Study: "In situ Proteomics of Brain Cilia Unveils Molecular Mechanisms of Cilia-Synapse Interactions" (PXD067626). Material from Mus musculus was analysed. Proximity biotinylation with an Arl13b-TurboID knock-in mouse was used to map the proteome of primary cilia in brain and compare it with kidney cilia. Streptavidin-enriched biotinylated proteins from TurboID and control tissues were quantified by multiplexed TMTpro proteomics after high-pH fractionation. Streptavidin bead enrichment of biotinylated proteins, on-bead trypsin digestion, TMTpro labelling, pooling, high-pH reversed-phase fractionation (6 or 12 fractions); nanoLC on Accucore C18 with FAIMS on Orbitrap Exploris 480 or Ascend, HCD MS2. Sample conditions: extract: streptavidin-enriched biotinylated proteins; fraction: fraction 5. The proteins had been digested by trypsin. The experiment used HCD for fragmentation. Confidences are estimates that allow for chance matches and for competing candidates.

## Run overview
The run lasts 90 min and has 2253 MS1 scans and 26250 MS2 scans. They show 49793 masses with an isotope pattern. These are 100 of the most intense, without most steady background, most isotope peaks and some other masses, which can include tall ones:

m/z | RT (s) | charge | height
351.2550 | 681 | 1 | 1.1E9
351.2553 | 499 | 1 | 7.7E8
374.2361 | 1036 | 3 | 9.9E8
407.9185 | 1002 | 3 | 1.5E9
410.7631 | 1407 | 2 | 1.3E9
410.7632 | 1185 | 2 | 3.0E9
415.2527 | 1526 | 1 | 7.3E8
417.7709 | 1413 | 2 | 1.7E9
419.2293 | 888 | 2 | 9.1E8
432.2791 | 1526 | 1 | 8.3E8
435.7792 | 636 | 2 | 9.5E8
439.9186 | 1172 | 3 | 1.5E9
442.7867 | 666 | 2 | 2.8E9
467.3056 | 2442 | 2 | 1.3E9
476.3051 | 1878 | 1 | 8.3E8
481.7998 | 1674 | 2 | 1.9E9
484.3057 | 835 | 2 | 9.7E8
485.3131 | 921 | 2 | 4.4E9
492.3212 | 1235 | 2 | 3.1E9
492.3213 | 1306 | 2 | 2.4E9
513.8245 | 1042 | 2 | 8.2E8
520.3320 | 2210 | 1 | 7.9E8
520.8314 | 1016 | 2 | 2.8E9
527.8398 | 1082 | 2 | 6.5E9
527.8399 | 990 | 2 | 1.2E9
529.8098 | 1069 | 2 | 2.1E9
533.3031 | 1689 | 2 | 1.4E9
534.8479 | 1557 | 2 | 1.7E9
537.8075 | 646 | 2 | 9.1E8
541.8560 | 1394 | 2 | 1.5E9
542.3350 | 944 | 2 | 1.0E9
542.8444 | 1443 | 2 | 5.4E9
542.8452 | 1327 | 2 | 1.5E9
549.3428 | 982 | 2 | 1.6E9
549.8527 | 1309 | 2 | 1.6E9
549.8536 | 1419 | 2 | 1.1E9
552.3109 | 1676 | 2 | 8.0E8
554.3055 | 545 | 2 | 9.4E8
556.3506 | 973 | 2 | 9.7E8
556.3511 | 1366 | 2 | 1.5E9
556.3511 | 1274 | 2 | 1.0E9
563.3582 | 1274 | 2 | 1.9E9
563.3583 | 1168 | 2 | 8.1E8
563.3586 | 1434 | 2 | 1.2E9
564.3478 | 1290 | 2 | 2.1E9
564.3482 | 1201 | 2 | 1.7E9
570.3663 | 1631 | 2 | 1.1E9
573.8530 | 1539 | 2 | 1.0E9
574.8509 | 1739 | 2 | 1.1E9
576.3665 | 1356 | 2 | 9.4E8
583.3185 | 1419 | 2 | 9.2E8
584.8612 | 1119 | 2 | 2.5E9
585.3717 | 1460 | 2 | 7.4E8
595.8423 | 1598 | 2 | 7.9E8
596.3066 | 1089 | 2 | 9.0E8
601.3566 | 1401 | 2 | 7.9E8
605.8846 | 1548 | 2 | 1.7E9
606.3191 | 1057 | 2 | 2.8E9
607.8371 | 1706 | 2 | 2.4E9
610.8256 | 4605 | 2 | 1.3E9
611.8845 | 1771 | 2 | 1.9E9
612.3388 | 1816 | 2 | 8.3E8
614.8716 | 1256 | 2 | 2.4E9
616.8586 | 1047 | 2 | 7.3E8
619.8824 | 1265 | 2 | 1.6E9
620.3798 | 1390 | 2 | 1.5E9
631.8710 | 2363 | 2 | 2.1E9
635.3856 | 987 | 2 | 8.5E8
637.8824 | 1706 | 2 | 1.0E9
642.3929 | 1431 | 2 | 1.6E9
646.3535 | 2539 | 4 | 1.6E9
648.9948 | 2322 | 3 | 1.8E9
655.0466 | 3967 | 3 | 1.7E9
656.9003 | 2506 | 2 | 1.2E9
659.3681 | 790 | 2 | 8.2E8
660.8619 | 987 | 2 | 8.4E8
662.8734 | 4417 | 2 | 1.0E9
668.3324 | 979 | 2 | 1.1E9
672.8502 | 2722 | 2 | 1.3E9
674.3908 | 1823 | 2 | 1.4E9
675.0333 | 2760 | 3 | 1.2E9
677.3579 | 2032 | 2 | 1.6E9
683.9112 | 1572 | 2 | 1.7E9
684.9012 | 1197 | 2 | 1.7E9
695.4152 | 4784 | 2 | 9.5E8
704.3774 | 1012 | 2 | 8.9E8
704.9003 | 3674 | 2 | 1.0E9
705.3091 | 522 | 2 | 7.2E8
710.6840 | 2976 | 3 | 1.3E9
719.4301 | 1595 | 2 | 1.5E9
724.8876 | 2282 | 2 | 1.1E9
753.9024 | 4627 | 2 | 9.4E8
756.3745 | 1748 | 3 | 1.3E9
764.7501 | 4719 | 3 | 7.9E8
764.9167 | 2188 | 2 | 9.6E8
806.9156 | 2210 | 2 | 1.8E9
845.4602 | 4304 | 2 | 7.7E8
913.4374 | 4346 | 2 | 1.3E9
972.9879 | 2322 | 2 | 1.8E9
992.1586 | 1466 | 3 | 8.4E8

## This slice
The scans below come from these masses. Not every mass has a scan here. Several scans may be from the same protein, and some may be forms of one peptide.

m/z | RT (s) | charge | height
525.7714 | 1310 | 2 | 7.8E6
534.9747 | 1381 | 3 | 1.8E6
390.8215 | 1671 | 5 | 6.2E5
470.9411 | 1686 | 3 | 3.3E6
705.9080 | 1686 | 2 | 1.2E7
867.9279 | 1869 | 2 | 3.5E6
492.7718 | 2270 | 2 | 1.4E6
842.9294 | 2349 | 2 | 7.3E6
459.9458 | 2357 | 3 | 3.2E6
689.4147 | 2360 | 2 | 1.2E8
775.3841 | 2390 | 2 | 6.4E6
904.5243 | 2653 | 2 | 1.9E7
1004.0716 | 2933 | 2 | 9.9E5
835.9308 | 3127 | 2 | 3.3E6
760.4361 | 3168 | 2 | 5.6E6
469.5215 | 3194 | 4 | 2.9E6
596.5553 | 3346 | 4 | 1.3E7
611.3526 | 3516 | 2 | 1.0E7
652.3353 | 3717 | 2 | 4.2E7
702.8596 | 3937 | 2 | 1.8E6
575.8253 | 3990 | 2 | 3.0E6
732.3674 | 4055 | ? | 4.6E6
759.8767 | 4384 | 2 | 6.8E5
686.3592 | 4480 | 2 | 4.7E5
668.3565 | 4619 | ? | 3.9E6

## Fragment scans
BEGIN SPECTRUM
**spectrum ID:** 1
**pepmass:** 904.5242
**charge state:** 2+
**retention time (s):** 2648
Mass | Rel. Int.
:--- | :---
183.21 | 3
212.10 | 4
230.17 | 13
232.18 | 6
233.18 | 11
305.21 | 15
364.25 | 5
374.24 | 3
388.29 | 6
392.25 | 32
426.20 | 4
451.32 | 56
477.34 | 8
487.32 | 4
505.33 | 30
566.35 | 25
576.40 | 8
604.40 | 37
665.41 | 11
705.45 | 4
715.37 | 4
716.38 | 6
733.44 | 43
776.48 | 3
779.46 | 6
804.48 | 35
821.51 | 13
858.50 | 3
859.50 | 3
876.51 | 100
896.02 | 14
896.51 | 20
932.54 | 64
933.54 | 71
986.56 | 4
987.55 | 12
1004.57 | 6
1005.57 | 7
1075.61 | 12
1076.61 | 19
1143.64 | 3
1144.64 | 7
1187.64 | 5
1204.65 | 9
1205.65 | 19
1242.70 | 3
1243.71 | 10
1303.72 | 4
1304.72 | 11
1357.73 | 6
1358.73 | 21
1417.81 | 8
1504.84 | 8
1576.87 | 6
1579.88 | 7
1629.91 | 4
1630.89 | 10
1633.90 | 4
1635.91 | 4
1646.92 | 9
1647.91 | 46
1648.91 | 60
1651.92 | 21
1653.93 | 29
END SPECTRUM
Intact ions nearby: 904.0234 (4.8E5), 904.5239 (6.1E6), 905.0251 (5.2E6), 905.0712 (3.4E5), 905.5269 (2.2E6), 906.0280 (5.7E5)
Fragment annotation:
y1	451.32
y2	566.35
y3	665.41
y4	779.46
y5	876.51
y6	1004.57
y7	1075.61
y8	1204.65
y9	1303.72
b1	392.25
b2	505.33
b3	604.40
b4	733.44
b5	804.48
b6	932.54
b8	1143.64
b9	1242.70
b10	1357.73
y5-H2O	858.50
y6-H2O	986.56
y6-NH3	987.55
b2-H2O	487.32
a1	364.25
a2	477.34
a3	576.40
a4	705.45
a5	776.48
int. PN	212.10
int. EAQP	426.20
intact tag	305.21
b6 13C	933.54
Assignment: (+304.21)-SLVEAQPNVDK(+304.21), probability 0.99

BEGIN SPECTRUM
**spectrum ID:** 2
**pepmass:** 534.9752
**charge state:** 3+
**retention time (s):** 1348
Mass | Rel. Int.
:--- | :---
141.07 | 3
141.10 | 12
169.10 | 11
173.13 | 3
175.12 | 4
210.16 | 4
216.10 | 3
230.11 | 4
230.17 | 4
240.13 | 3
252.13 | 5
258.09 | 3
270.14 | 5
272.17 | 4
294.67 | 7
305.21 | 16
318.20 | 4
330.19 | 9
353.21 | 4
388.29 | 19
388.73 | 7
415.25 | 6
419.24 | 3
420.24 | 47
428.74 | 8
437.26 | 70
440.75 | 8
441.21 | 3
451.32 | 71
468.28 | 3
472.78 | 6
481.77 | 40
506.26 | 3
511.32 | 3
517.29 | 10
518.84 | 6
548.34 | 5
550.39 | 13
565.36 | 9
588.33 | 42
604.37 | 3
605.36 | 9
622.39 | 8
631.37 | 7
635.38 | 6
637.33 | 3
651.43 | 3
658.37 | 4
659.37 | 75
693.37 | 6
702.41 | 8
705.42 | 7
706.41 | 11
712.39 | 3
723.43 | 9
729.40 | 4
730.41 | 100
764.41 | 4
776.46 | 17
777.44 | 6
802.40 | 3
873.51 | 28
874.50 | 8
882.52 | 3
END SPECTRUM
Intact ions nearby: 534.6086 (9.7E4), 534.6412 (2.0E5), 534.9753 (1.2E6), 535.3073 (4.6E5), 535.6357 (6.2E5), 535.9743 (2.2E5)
Fragment annotation:
y1	451.32
y2	565.36
y3	622.39
y4	705.42
y4++	353.21
y5	776.46
y5++	388.73
y6	873.51
y6++	437.26
y7++	472.78
b1	420.24
b2	517.29
b3	588.33
b4	659.37
b5	730.41
y2-NH3	548.34
y3-H2O	604.37
y3-NH3	605.36
y6-NH3++	428.74
a4	631.37
a5	702.41
int. T(-18.01)G	141.07
int. PA-CO	141.10
int. PA	169.10
int. PAA	240.13
int. PAT(-18.01)	252.13
intact tag	305.21
Assignment: (+304.21)-DPAAAPAT(-18.01)GNK(+304.21), probability 0.60

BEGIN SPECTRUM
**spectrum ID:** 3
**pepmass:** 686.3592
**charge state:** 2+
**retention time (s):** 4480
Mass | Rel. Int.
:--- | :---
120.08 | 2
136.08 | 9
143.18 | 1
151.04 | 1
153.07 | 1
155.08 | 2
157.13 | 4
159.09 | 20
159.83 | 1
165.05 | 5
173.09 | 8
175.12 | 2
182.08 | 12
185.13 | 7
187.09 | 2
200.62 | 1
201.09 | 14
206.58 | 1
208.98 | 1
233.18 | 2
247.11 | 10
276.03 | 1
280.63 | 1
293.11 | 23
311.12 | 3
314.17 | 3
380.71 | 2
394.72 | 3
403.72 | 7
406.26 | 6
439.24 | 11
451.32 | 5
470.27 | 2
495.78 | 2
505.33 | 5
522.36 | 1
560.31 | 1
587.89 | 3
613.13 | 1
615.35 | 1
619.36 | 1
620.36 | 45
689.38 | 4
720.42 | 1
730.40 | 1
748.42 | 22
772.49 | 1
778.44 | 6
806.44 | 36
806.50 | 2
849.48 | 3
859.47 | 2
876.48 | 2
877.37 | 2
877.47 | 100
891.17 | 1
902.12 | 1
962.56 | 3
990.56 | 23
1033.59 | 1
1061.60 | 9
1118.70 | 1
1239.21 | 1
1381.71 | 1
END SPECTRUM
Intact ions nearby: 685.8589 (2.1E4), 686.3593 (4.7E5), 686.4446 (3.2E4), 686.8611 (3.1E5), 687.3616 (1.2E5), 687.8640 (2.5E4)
Fragment annotation:
y1	182.08
y2	311.12
b1	406.26
b2	505.33
b3	620.36
b4	806.44
b5	877.47
b6	990.56
b7	1061.60
y2-H2O	293.11
b5-H2O	859.47
a4	778.44
a5	849.48
a6	962.56
int. AL-CO	157.13
int. AE-CO	173.09
int. AL	185.13
int. AE	201.09
int. LAE	314.17
Y immonium	136.08
W immonium	159.09
Assignment: (+304.21)-TVDWALAEY, probability 0.99

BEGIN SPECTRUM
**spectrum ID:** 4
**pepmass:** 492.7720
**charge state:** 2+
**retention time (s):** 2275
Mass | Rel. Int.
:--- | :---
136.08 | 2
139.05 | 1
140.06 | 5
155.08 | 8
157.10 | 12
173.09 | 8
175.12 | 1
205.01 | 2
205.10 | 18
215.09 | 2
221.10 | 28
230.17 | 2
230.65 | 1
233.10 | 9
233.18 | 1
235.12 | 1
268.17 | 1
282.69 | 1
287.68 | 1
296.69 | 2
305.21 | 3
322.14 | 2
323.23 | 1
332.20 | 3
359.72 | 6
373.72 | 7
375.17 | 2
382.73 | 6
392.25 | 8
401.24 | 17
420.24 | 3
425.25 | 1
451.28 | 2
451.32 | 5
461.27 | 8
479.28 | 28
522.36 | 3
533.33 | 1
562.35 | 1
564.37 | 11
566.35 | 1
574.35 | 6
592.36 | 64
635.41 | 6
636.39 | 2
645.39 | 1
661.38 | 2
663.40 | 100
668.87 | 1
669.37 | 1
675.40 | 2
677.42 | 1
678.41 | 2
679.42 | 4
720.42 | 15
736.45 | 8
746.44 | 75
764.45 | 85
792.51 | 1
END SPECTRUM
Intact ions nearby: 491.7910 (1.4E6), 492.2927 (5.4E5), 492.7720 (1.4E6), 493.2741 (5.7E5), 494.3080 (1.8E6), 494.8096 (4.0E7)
Fragment annotation:
y2	221.10
y3	322.14
b1	392.25
b2	479.28
b3	592.36
b4	663.40
b5	764.45
y4-H2O	375.17
b2-H2O	461.27
b3-H2O	574.35
b4-H2O	645.39
b5-H2O	746.44
a2	451.28
a3	564.37
a4	635.41
a5	736.45
int. AT-H2O	155.08
int. AT	173.09
int. TM-CO	205.10
int. TM-H2O	215.09
int. TM	233.10
intact tag	305.21
Assignment: (+304.21)-SSLATMA, probability 0.98

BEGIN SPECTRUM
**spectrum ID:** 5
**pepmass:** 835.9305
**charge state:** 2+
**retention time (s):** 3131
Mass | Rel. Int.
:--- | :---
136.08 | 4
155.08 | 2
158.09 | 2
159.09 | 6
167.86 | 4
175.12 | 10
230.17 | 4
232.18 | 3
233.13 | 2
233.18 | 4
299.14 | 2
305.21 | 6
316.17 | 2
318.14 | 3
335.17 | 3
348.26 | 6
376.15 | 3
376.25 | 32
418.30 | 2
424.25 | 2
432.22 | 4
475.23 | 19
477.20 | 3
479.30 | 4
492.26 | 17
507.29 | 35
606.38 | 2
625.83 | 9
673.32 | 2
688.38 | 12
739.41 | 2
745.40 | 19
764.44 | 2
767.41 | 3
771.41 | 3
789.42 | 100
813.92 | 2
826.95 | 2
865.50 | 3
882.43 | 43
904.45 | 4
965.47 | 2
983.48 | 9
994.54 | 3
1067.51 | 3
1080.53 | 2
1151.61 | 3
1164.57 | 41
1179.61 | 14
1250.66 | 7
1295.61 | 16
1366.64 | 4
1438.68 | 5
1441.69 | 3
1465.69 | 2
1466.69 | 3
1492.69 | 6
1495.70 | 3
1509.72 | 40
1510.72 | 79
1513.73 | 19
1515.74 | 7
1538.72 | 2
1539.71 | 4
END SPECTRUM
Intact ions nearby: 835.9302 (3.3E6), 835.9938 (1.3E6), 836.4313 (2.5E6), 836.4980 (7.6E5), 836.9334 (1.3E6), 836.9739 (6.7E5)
Fragment annotation:
y1	175.12
y4	492.26
y6	688.38
y7	789.42
y8	904.45
y9	1067.51
y10	1164.57
y11	1295.61
b1	376.25
b2	507.29
b4	767.41
b5	882.43
b6	983.48
b7	1080.53
b8	1179.61
y1-NH3	158.09
y4-NH3	475.23
y7-H2O	771.41
b6-H2O	965.47
a1	348.26
a2	479.30
a4	739.41
a8	1151.61
int. PG	155.08
int. PGY	318.14
int. PYD	376.15
int. PYDT	477.20
int. PYDTPV	673.32
Y immonium	136.08
intact tag	305.21
Assignment: (+304.21)-AMPYDTPVPGYR, probability 0.99

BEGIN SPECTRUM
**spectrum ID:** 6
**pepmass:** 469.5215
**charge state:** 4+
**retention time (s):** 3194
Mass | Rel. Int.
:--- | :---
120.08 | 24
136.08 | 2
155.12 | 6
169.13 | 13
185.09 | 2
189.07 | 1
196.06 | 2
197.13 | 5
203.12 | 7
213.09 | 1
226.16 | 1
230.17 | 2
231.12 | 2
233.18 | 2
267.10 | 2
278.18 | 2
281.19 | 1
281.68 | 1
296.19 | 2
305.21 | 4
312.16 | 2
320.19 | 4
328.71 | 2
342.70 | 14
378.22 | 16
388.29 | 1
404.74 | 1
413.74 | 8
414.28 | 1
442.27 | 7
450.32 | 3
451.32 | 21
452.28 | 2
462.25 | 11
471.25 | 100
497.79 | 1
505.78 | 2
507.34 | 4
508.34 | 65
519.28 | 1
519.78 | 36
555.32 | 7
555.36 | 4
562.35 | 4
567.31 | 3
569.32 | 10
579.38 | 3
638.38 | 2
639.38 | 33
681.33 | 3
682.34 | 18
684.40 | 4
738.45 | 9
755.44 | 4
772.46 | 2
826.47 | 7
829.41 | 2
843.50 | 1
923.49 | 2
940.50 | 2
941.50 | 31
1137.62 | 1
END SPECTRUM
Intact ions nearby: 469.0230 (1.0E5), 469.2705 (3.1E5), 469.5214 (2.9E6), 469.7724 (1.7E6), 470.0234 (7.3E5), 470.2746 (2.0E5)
Fragment annotation:
y1	451.32
y1++	226.16
y2	508.34
y3	639.38
y3++	320.19
y4	738.45
b1	442.27
b2	555.36
b2++	278.18
b3	684.40
b3++	342.70
b4	755.44
b4++	378.22
b5	826.47
b5++	413.74
b6	941.50
b6++	471.25
b7++	519.78
b8	1137.62
b8++	569.32
b5-H2O++	404.74
b6-H2O	923.49
b6-H2O++	462.25
a1	414.28
int. PV-CO	169.13
int. DP-CO	185.09
int. MG	189.07
int. PV	197.13
int. VM-CO	203.12
int. DP	213.09
int. VM	231.12
int. PVV	296.19
int. DPV	312.16
intact tag	305.21
Assignment: (+304.21)-HLEAADPVVMGK(+304.21), probability 0.99

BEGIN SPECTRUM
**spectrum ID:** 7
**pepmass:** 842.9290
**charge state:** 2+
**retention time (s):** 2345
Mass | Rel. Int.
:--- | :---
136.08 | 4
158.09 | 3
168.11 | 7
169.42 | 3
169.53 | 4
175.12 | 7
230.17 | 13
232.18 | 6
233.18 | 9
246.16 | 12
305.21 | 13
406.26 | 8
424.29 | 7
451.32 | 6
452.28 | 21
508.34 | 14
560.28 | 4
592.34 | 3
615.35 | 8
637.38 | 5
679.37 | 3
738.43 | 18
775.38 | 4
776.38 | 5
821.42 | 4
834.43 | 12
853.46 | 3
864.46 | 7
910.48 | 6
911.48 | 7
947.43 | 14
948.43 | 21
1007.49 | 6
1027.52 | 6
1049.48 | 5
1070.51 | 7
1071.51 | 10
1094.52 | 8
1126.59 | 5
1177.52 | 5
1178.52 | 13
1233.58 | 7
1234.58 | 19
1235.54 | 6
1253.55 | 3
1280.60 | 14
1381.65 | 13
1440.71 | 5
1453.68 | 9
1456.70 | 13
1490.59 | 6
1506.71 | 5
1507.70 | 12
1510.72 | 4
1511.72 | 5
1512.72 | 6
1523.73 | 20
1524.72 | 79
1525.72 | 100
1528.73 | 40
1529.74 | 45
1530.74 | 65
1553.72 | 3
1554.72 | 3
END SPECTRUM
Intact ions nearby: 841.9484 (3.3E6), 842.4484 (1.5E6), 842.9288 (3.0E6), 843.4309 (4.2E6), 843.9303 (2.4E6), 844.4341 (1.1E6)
Fragment annotation:
y1	451.32
y2	508.34
y3	637.38
y4	738.43
y5	853.46
y6	910.48
y7	1070.51
y8	1233.58
b1	452.28
b2	615.35
b3	775.38
b5	947.43
b7	1177.52
a1	424.29
Y immonium	136.08
intact tag	305.21
Assignment: (+304.21)-FYC(+57.02)GDTEGK(+304.21), probability 0.99

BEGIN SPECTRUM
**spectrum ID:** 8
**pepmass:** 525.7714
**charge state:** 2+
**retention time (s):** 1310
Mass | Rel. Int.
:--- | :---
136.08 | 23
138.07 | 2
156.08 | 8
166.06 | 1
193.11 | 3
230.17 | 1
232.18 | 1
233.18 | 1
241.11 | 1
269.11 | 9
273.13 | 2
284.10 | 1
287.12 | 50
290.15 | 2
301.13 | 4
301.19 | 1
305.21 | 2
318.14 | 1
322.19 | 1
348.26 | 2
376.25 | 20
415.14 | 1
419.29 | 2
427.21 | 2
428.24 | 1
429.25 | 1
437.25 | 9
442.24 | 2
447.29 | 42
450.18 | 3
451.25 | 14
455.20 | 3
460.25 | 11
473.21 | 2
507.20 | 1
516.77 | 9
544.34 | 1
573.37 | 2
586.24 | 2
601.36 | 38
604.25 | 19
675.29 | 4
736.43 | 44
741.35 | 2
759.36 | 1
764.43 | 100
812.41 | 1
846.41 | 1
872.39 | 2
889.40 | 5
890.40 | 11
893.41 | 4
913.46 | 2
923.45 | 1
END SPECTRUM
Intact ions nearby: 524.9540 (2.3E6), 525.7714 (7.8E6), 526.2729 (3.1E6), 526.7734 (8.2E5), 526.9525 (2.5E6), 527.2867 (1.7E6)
Fragment annotation:
y2	287.12
y3	450.18
y4	507.20
y5	604.25
y6	675.29
b1	376.25
b2	447.29
b3	544.34
b4	601.36
b5	764.43
b6++	451.25
y2-H2O	269.11
b6-H2O++	442.24
a1	348.26
a2	419.29
a4	573.37
a5	736.43
precursor-H2O++	516.77
int. YH-CO	273.13
int. YH	301.13
int. PGY	318.14
int. PGYH	455.20
Y immonium	136.08
intact tag	305.21
Assignment: (+304.21)-AAPGYHM, probability 0.99

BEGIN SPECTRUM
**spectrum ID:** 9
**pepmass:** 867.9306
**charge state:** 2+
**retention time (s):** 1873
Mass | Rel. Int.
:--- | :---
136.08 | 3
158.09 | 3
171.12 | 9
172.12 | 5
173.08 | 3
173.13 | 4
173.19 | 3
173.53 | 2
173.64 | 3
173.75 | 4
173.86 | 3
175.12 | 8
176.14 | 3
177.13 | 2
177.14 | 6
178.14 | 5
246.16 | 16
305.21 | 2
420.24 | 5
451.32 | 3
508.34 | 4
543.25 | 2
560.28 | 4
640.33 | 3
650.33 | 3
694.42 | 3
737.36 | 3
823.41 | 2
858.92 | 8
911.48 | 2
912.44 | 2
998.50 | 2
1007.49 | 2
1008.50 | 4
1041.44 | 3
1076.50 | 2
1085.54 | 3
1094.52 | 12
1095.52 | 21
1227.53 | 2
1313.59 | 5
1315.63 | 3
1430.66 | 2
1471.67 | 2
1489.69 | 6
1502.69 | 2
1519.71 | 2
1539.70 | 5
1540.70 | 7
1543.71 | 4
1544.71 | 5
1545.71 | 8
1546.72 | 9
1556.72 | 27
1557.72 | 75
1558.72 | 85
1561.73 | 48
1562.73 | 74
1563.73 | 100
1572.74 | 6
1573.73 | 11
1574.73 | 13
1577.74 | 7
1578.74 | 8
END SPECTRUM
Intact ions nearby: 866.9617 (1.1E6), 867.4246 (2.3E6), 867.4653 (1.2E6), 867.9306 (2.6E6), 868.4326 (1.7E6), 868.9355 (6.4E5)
Fragment annotation:
y1	451.32
y2	508.34
y3	694.42
y5	911.48
y6	998.50
y7	1085.54
y9	1315.63
b1	420.24
b3	650.33
b4	737.36
b7	1041.44
b8	1227.53
precursor-H2O++	858.92
intact tag	305.21
Assignment: (+304.21)-DTESSGC(+57.02)WGK(+304.21), probability 0.90

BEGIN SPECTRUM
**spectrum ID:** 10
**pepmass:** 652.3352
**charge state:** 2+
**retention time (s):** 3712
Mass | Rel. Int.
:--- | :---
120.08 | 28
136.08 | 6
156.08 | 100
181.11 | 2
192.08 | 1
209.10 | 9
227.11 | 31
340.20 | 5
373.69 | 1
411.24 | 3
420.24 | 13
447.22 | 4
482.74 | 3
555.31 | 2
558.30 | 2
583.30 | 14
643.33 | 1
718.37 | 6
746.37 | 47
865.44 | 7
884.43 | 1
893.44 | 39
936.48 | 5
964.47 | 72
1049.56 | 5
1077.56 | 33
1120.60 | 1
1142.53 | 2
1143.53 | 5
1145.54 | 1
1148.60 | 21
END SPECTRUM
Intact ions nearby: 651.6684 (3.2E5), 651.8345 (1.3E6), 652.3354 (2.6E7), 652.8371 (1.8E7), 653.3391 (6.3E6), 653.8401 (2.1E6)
Fragment annotation:
y1	156.08
y2	227.11
y3	340.20
y4	411.24
y5	558.30
y7	884.43
b1	420.24
b2	583.30
b3	746.37
b4	893.44
b5	964.47
b6	1077.56
b7	1148.60
y2-H2O	209.10
a2	555.31
a3	718.37
a4	865.44
a5	936.48
a6	1049.56
a7	1120.60
precursor-H2O++	643.33
F immonium	120.08
Y immonium	136.08
Assignment: (+304.21)-DYYFALAH, probability 0.99

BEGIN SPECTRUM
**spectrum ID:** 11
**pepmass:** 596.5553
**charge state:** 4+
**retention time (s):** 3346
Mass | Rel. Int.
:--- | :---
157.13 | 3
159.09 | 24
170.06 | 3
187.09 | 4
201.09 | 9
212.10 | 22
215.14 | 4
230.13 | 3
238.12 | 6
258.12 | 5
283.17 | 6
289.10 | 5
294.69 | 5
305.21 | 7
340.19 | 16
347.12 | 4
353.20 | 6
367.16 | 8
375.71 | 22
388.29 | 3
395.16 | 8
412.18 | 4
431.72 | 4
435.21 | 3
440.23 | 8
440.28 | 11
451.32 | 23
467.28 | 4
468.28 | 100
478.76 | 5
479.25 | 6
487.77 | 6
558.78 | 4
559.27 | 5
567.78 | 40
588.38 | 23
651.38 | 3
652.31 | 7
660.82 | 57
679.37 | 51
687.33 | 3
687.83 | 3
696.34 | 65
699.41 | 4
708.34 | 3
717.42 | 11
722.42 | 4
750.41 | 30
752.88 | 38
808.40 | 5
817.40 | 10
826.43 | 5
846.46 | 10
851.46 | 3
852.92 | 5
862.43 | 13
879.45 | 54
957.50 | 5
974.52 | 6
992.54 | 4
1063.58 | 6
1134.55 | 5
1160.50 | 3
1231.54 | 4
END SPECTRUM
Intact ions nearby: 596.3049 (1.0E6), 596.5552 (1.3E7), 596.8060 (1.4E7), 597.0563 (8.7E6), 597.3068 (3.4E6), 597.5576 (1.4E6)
Fragment annotation:
y1	451.32
y2	588.38
y2++	294.69
y3	717.42
y4	846.46
y5	974.52
y5++	487.77
y6	1134.55
y6++	567.78
y7++	660.82
y8++	696.34
y9++	752.88
y10++	817.40
y11++	852.92
b1	468.28
b3	679.37
b4	750.41
b5	879.45
b6	992.54
b7	1063.58
y3-H2O	699.41
y5-NH3	957.50
y5-H2O++	478.76
y5-NH3++	479.25
y6-H2O++	558.78
y6-NH3++	559.27
y7-NH3++	652.31
y8-H2O++	687.33
y8-NH3++	687.83
y10-H2O++	808.40
b5-NH3	862.43
a1	440.28
a3	651.38
a4	722.42
a5	851.46
int. AE	201.09
int. PN	212.10
int. AW-CO	230.13
int. AW	258.12
int. C(+57.02)Q	289.10
int. WC(+57.02)	347.12
int. PNAE	412.18
W immonium	159.09
intact tag	305.21
Assignment: (+304.21)-YPNAELAWC(+57.02)QEEHK(+304.21), probability 0.99

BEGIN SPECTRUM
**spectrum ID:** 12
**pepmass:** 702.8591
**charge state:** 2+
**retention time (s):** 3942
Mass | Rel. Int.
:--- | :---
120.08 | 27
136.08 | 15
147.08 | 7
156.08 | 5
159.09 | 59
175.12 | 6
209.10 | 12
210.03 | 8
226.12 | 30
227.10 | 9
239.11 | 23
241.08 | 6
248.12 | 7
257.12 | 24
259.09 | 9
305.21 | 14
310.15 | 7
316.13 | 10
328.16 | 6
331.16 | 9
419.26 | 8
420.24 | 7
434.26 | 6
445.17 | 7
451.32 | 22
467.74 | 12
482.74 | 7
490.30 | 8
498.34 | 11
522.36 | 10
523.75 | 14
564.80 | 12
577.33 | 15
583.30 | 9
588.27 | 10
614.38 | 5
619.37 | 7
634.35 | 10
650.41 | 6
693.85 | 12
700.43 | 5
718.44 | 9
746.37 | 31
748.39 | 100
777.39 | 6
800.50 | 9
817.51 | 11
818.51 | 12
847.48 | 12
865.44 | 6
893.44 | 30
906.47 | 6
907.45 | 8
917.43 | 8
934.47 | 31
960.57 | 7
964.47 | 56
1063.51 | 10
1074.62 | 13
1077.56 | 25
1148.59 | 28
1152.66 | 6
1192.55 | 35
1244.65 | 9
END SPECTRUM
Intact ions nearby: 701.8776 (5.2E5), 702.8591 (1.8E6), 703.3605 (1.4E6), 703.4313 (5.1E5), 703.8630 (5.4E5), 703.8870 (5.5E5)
Relative to scan 10, this peptide measures about 101.05 Da heavier. The peaks in common include that scan's b1, b2, b3, b4, b5, b6 and b7. Shifted by that mass: scan 10's y1 to 257.12 (y2 here), y2 to 328.16 (y3 here).
Fragment annotation:
y2	257.12
y3	328.16
b1	420.24
b2	583.30
b3	746.37
b4	893.44
b5	964.47
b6	1077.56
b7	1148.59
y2-H2O	239.11
y3-H2O	310.15
a4	865.44
precursor-H2O++	693.85
F immonium	120.08
Y immonium	136.08
intact tag	305.21
Assignment: (+304.21)-DYYFALAHT, probability 0.99

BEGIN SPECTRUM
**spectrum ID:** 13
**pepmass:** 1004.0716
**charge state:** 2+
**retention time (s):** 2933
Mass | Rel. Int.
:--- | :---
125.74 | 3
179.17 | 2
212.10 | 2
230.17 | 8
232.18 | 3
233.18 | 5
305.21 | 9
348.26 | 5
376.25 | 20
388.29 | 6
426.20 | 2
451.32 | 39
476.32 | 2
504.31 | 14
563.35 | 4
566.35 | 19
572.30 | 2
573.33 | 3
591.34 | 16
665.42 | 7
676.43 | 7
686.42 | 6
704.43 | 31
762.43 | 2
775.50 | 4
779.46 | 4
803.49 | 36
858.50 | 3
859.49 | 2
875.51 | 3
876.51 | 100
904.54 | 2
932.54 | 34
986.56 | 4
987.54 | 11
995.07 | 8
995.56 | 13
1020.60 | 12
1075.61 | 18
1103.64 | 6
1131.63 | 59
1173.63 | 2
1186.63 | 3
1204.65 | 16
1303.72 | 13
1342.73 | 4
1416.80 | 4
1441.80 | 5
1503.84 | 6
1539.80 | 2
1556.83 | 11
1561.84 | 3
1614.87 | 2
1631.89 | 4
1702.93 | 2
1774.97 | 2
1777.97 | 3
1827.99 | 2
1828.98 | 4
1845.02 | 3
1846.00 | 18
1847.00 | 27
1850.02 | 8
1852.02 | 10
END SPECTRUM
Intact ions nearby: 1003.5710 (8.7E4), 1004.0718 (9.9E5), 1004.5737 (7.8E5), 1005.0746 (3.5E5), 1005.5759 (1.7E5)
Against scan 1, the neutral mass is about 199.09 Da heavier. The peaks in common include that scan's y1, y2, y3, y4, y5, y7, y8 and y9. Moved by the same mass: scan 1's b1 to 591.34 (b3 here), b2 to 704.43 (b4 here), b3 to 803.49 (b5 here), b4 to 932.54 (b6 here), b6 to 1131.63 (b8 here).
Fragment annotation:
y1	451.32
y2	566.35
y3	665.42
y4	779.46
y5	876.51
y7	1075.61
y8	1204.65
y9	1303.72
y10	1416.80
y11	1503.84
y12	1631.89
b1	376.25
b2	504.31
b3	591.34
b4	704.43
b5	803.49
b6	932.54
b8	1131.63
b10	1342.73
b11	1441.80
b12	1556.83
y4-NH3	762.43
y5-H2O	858.50
y5-NH3	859.49
y6-NH3	987.54
y8-H2O	1186.63
y12-NH3	1614.87
b3-H2O	573.33
b4-H2O	686.42
b7-NH3	986.56
b12-NH3	1539.80
a1	348.26
a2	476.32
a3	563.35
a4	676.43
a5	775.50
a6	904.54
a8	1103.64
precursor-H2O++	995.07
precursor-NH3++	995.56
int. PN	212.10
int. EAQP	426.20
intact tag	305.21
Assignment: (+304.21)-AQSLVEAQPNVDK(+304.21), probability 0.99

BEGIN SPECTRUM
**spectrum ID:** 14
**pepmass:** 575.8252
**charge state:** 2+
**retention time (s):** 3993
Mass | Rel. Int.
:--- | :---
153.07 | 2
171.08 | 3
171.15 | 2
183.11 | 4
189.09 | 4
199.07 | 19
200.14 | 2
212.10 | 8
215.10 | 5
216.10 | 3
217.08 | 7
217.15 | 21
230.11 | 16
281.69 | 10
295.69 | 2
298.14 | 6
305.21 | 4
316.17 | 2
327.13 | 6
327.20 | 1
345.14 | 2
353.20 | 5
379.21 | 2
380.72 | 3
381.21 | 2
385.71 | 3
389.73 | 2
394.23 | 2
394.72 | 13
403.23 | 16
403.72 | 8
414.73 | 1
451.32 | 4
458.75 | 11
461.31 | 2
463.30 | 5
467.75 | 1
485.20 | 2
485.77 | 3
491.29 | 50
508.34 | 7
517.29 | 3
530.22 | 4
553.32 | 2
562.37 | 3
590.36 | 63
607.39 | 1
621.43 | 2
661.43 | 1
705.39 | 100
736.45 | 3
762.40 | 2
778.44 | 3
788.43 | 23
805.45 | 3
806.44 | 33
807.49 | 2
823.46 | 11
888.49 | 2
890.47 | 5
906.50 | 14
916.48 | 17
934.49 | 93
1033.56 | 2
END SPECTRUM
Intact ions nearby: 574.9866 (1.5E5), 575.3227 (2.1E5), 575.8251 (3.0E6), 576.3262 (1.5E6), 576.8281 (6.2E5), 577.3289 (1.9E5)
Fragment annotation:
y2	217.15
b1	491.29
b2	590.36
b3	705.39
b4	806.44
b5	934.49
b6	1033.56
y3-H2O	327.20
b4-H2O	788.43
b5-H2O	916.48
a1	463.30
a2	562.37
a4	778.44
a5	906.50
int. DT-CO	189.09
int. DT-H2O	199.07
int. TQ-H2O	212.10
int. VD	215.10
int. DT	217.08
int. TQ	230.11
int. DTQ-H2O	327.13
int. DTQ	345.14
intact tag	305.21
Assignment: (+304.21)-WVDTQVV, probability 0.99

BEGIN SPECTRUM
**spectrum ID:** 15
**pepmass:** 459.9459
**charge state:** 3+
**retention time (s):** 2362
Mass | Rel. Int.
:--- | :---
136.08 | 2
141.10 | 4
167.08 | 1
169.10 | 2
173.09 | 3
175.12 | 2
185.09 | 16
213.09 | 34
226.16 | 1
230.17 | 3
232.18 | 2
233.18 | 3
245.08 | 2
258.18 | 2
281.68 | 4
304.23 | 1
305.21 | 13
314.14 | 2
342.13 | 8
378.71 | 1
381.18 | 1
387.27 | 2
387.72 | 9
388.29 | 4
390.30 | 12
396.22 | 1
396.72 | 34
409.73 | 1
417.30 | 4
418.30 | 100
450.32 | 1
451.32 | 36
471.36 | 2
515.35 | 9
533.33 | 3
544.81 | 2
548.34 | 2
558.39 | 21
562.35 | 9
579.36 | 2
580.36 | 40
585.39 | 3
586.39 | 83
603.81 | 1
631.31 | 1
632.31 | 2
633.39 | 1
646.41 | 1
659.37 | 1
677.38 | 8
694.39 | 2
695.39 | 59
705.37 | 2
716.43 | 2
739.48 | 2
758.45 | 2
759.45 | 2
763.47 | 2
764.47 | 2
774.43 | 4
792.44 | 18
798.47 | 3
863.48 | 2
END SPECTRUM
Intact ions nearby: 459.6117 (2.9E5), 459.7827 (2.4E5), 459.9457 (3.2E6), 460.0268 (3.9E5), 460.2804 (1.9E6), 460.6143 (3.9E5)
Fragment annotation:
y1	451.32
y1++	226.16
y2	580.36
y3	695.39
y4	792.44
y4++	396.72
y5	863.48
b1	418.30
b2	515.35
b3	586.39
b5	798.47
y2-H2O	562.35
y2-H2O++	281.68
y3-H2O	677.38
y4-H2O	774.43
y4-H2O++	387.72
a1	390.30
a3	558.39
int. PA-CO	141.10
int. PA	169.10
int. PD-CO	185.09
int. PD	213.09
int. DE	245.08
int. PDE	342.13
int. PAPD	381.18
intact tag	305.21
Assignment: (+304.21)-LPAPDEK(+304.21), probability 0.95

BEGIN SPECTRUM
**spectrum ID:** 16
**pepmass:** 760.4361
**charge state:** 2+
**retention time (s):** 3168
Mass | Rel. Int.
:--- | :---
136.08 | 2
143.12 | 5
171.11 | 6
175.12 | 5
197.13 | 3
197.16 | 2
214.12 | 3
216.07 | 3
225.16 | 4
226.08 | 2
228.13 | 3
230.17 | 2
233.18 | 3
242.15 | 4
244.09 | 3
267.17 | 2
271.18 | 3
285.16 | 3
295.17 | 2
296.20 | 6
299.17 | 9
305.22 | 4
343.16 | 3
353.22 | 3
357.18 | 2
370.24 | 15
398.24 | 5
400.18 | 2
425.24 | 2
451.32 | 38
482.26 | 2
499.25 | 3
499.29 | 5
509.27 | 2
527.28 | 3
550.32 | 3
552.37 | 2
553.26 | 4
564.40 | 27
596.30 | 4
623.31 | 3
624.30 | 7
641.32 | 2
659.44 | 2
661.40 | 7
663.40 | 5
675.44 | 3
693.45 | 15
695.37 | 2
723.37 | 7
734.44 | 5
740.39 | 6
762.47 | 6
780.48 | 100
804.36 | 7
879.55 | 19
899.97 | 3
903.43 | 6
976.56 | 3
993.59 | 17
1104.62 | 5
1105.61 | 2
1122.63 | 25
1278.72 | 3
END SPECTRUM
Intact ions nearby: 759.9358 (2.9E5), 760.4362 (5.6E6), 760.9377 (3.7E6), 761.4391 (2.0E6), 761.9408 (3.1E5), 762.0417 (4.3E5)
Fragment annotation:
y1	451.32
y2	564.40
y3	693.45
y4	780.48
y5	879.55
y6	993.59
y7	1122.63
y9	1278.72
b2	171.11
b3	242.15
b4	299.17
b5	398.24
b6	527.28
b7	641.32
b8	740.39
y3-H2O	675.44
y4-H2O	762.47
y6-NH3	976.56
y7-H2O	1104.62
y7-NH3	1105.61
b6-H2O	509.27
b7-H2O	623.31
b7-NH3	624.30
b8-NH3	723.37
a2	143.12
a4	271.18
a5	370.24
a6	499.29
int. NV	214.12
int. EN-H2O	226.08
int. AGV	228.13
int. EN	244.09
int. VEN	343.16
int. AGVE	357.18
int. GVEN	400.18
intact tag	305.22
Assignment: GLAGVENVSELK(+304.21), probability 0.99

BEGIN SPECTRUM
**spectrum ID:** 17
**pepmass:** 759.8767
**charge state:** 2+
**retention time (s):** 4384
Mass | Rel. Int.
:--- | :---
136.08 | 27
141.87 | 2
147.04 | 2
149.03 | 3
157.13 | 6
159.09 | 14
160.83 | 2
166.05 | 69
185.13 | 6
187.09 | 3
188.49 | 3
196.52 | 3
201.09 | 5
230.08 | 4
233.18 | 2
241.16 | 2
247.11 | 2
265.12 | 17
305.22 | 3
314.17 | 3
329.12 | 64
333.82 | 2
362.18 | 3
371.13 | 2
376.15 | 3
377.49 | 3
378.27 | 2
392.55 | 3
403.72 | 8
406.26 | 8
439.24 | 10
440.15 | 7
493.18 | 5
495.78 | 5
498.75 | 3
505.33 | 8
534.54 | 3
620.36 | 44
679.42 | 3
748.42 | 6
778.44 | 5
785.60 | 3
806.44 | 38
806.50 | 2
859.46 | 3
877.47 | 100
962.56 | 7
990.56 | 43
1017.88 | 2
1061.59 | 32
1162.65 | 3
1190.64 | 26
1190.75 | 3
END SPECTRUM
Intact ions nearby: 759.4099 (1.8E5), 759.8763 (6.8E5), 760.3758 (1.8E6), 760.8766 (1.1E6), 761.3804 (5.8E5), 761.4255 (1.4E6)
Against scan 3, the neutral mass is about 147.04 Da heavier. Shared peaks include that scan's b1, b2, b3, b4, b5, b6 and b7. Moved by the same mass: scan 3's y1 to 329.12 (y2 here).
Fragment annotation:
y1	166.05
y2	329.12
b1	406.26
b2	505.33
b3	620.36
b4	806.44
b5	877.47
b6	990.56
b7	1061.59
b8	1190.64
y2-CH4SO	265.12
y3-H2O	440.15
b5-H2O	859.46
a1	378.27
a4	778.44
a6	962.56
a8	1162.65
int. AL-CO	157.13
int. AL	185.13
int. AE	201.09
int. LAE	314.17
Y immonium	136.08
W immonium	159.09
intact tag	305.22
Assignment: (+304.21)-TVDWALAEYM(+15.99), probability 0.99

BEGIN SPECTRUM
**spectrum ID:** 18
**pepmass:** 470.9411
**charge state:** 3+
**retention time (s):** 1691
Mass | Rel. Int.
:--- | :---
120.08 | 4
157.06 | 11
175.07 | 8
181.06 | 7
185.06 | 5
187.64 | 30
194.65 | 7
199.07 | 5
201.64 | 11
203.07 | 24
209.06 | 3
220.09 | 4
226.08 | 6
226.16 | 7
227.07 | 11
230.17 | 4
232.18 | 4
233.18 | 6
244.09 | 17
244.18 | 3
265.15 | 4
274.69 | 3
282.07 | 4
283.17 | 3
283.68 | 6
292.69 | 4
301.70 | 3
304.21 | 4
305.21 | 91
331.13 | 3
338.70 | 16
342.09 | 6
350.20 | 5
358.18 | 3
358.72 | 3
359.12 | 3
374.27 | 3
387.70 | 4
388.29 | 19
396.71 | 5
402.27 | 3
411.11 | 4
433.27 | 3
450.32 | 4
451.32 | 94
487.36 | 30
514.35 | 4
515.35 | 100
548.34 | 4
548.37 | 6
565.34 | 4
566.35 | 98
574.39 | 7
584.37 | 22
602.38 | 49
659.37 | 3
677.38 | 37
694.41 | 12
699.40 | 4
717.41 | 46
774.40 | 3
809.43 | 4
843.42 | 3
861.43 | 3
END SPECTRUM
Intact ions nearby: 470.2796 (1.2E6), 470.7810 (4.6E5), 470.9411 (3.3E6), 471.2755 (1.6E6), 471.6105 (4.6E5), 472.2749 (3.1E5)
Fragment annotation:
y1	451.32
y1++	226.16
y2	566.35
y2++	283.68
y3	694.41
y4	809.43
b1	402.27
b2	515.35
b3	602.38
b4	717.41
y2-H2O	548.34
y3-NH3	677.38
y3-H2O++	338.70
y4-NH3++	396.71
b3-H2O	584.37
b4-H2O	699.40
a1	374.27
a2	487.36
a3	574.39
int. SD-CO	175.07
int. SD-H2O	185.06
int. SD	203.07
int. DQ	244.09
int. SDQ	331.13
int. DQD	359.12
intact tag	305.21
Assignment: (+304.21)-PLSDQDK(+304.21), probability 0.99

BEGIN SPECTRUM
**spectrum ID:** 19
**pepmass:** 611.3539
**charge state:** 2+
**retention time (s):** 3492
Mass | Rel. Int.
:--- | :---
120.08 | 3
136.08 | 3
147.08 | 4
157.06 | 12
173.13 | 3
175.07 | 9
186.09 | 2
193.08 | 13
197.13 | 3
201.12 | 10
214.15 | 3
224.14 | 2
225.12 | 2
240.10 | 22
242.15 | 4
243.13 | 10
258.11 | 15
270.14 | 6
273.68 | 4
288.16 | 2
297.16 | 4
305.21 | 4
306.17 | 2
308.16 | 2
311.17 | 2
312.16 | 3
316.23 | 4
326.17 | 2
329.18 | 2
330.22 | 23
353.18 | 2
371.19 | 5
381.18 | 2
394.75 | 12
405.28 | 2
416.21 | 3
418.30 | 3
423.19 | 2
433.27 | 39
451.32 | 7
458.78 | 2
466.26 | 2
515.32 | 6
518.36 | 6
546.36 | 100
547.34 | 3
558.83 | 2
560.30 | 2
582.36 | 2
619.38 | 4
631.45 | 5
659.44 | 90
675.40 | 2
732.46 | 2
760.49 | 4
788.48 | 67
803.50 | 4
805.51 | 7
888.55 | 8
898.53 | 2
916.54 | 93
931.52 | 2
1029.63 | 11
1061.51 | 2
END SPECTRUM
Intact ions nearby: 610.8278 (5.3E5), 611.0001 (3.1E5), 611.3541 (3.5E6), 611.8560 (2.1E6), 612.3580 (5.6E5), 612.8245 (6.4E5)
Fragment annotation:
y2	193.08
y3	306.17
b1	433.27
b2	546.36
b3	659.44
b4	788.48
b5	916.54
b6	1029.63
y2-H2O	175.07
y3-H2O	288.16
y4-H2O	416.21
b5-H2O	898.53
a1	405.28
a2	518.36
a3	631.45
a4	760.49
a5	888.55
int. LS-CO	173.13
int. LS	201.12
int. QL-CO	214.15
int. IE-H2O	225.12
int. EQ-H2O	240.10
int. QL	242.15
int. IE	243.13
int. EQ	258.11
int. QLS-H2O	311.17
int. QLS	329.18
int. IEQ-H2O	353.18
int. IEQ	371.19
intact tag	305.21
Assignment: (+304.21)-QIIEQLSS, probability 0.99

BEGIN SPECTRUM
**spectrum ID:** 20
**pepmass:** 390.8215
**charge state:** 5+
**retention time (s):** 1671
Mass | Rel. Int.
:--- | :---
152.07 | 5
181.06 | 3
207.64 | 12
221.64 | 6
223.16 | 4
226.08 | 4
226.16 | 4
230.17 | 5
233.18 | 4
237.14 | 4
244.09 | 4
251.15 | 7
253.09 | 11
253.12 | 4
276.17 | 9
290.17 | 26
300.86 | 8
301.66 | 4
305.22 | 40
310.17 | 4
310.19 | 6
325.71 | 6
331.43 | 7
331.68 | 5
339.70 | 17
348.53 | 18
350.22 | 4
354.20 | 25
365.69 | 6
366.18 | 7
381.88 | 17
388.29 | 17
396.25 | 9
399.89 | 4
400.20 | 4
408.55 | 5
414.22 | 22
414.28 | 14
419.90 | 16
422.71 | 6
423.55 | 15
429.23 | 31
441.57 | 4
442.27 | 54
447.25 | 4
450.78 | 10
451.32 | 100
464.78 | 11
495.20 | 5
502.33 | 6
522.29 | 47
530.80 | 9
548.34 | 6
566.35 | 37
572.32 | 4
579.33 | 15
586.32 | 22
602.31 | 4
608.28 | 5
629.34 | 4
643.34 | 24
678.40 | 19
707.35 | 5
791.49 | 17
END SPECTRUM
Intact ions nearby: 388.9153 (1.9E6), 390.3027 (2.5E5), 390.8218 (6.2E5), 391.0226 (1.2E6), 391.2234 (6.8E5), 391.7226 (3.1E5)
Fragment annotation:
y1	451.32
y1++	226.16
y2	566.35
b1	442.27
b1++	221.64
b2	579.33
b2++	290.17
b3	678.40
b3++	339.70
b4	791.49
b4++	396.25
b5++	464.78
b5+++	310.19
b6++	522.29
b6+++	348.53
b7++	586.32
b8++	643.34
b8+++	429.23
y2-H2O	548.34
a1	414.28
int. LH-CO	223.16
int. HV	237.14
int. DQ	244.09
int. LH	251.15
int. HD	253.09
int. HVL	350.22
int. LHD	366.18
int. HDQN	495.20
intact tag	305.22
Assignment: (+304.21)-HHVLHDQNVDK(+304.21), probability 0.99

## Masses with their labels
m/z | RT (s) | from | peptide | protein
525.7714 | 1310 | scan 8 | (+304.21)-AAPGYHM | Pygm (or a close relative)
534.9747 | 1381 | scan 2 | (+304.21)-DPAAAPAT(-18.01)GNK(+304.21) (uncertain) | Ogdh, if the peptide is right
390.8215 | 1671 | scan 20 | (+304.21)-HHVLHDQNVDK(+304.21) | Ogdh
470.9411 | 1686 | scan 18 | (+304.21)-PLSDQDK(+304.21) | Pygm
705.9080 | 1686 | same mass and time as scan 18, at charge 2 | (+304.21)-PLSDQDK(+304.21) | Pygm
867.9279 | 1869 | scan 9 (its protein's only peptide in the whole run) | (+304.21)-DTESSGC(+57.02)WGK(+304.21) | Ctnnd2 (rests on one peptide)
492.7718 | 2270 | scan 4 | (+304.21)-SSLATMA | Ogdh
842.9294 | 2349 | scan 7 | (+304.21)-FYC(+57.02)GDTEGK(+304.21) | Ogdh
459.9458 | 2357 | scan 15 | (+304.21)-LPAPDEK(+304.21) | Pygm (or a close relative)
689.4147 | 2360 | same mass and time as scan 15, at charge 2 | (+304.21)-LPAPDEK(+304.21) | Pygm (or a close relative)
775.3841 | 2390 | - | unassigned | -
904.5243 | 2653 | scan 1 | (+304.21)-SLVEAQPNVDK(+304.21) | Ogdh
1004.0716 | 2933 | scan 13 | (+304.21)-AQSLVEAQPNVDK(+304.21) | Ogdh
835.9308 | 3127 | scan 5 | (+304.21)-AMPYDTPVPGYR | Pygm
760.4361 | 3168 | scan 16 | GLAGVENVSELK(+304.21) | Pygm
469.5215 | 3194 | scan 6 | (+304.21)-HLEAADPVVMGK(+304.21) | Ogdh
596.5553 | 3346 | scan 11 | (+304.21)-YPNAELAWC(+57.02)QEEHK(+304.21) | Ogdh
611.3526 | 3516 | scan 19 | (+304.21)-QIIEQLSS | Pygm
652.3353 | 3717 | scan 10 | (+304.21)-DYYFALAH | Pygm (or a close relative)
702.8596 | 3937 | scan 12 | (+304.21)-DYYFALAHT | Pygm (or a close relative)
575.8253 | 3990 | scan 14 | (+304.21)-WVDTQVV | Pygm (or a close relative)
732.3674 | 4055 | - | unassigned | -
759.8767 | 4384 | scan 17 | (+304.21)-TVDWALAEYM(+15.99) | Ogdh
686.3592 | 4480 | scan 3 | (+304.21)-TVDWALAEY | Ogdh
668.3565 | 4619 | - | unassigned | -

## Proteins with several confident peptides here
- Scans 1, 3, 4, 6, 7, 11, 13, 17 and 20: 9 peptides of 2-oxoglutarate dehydrogenase complex component E1 (Ogdh, Q60597). These scans cover residues 102-108, 110-122, 376-387, 393-401, 650-659, 687-697 and 948-961 of its 1023 residues. Scan 2 may belong here too.
- Scans 5, 8, 10, 12, 14, 15, 16, 18 and 19: 9 peptides of Glycogen phosphorylase, muscle form (Pygm, Q9WUB3). These scans cover residues 4-10, 18-29, 51-59, 216-222, 224-235, 610-616, 741-748 and 835-841 of its 842 residues. 5 of the peptides could also come from a close relative.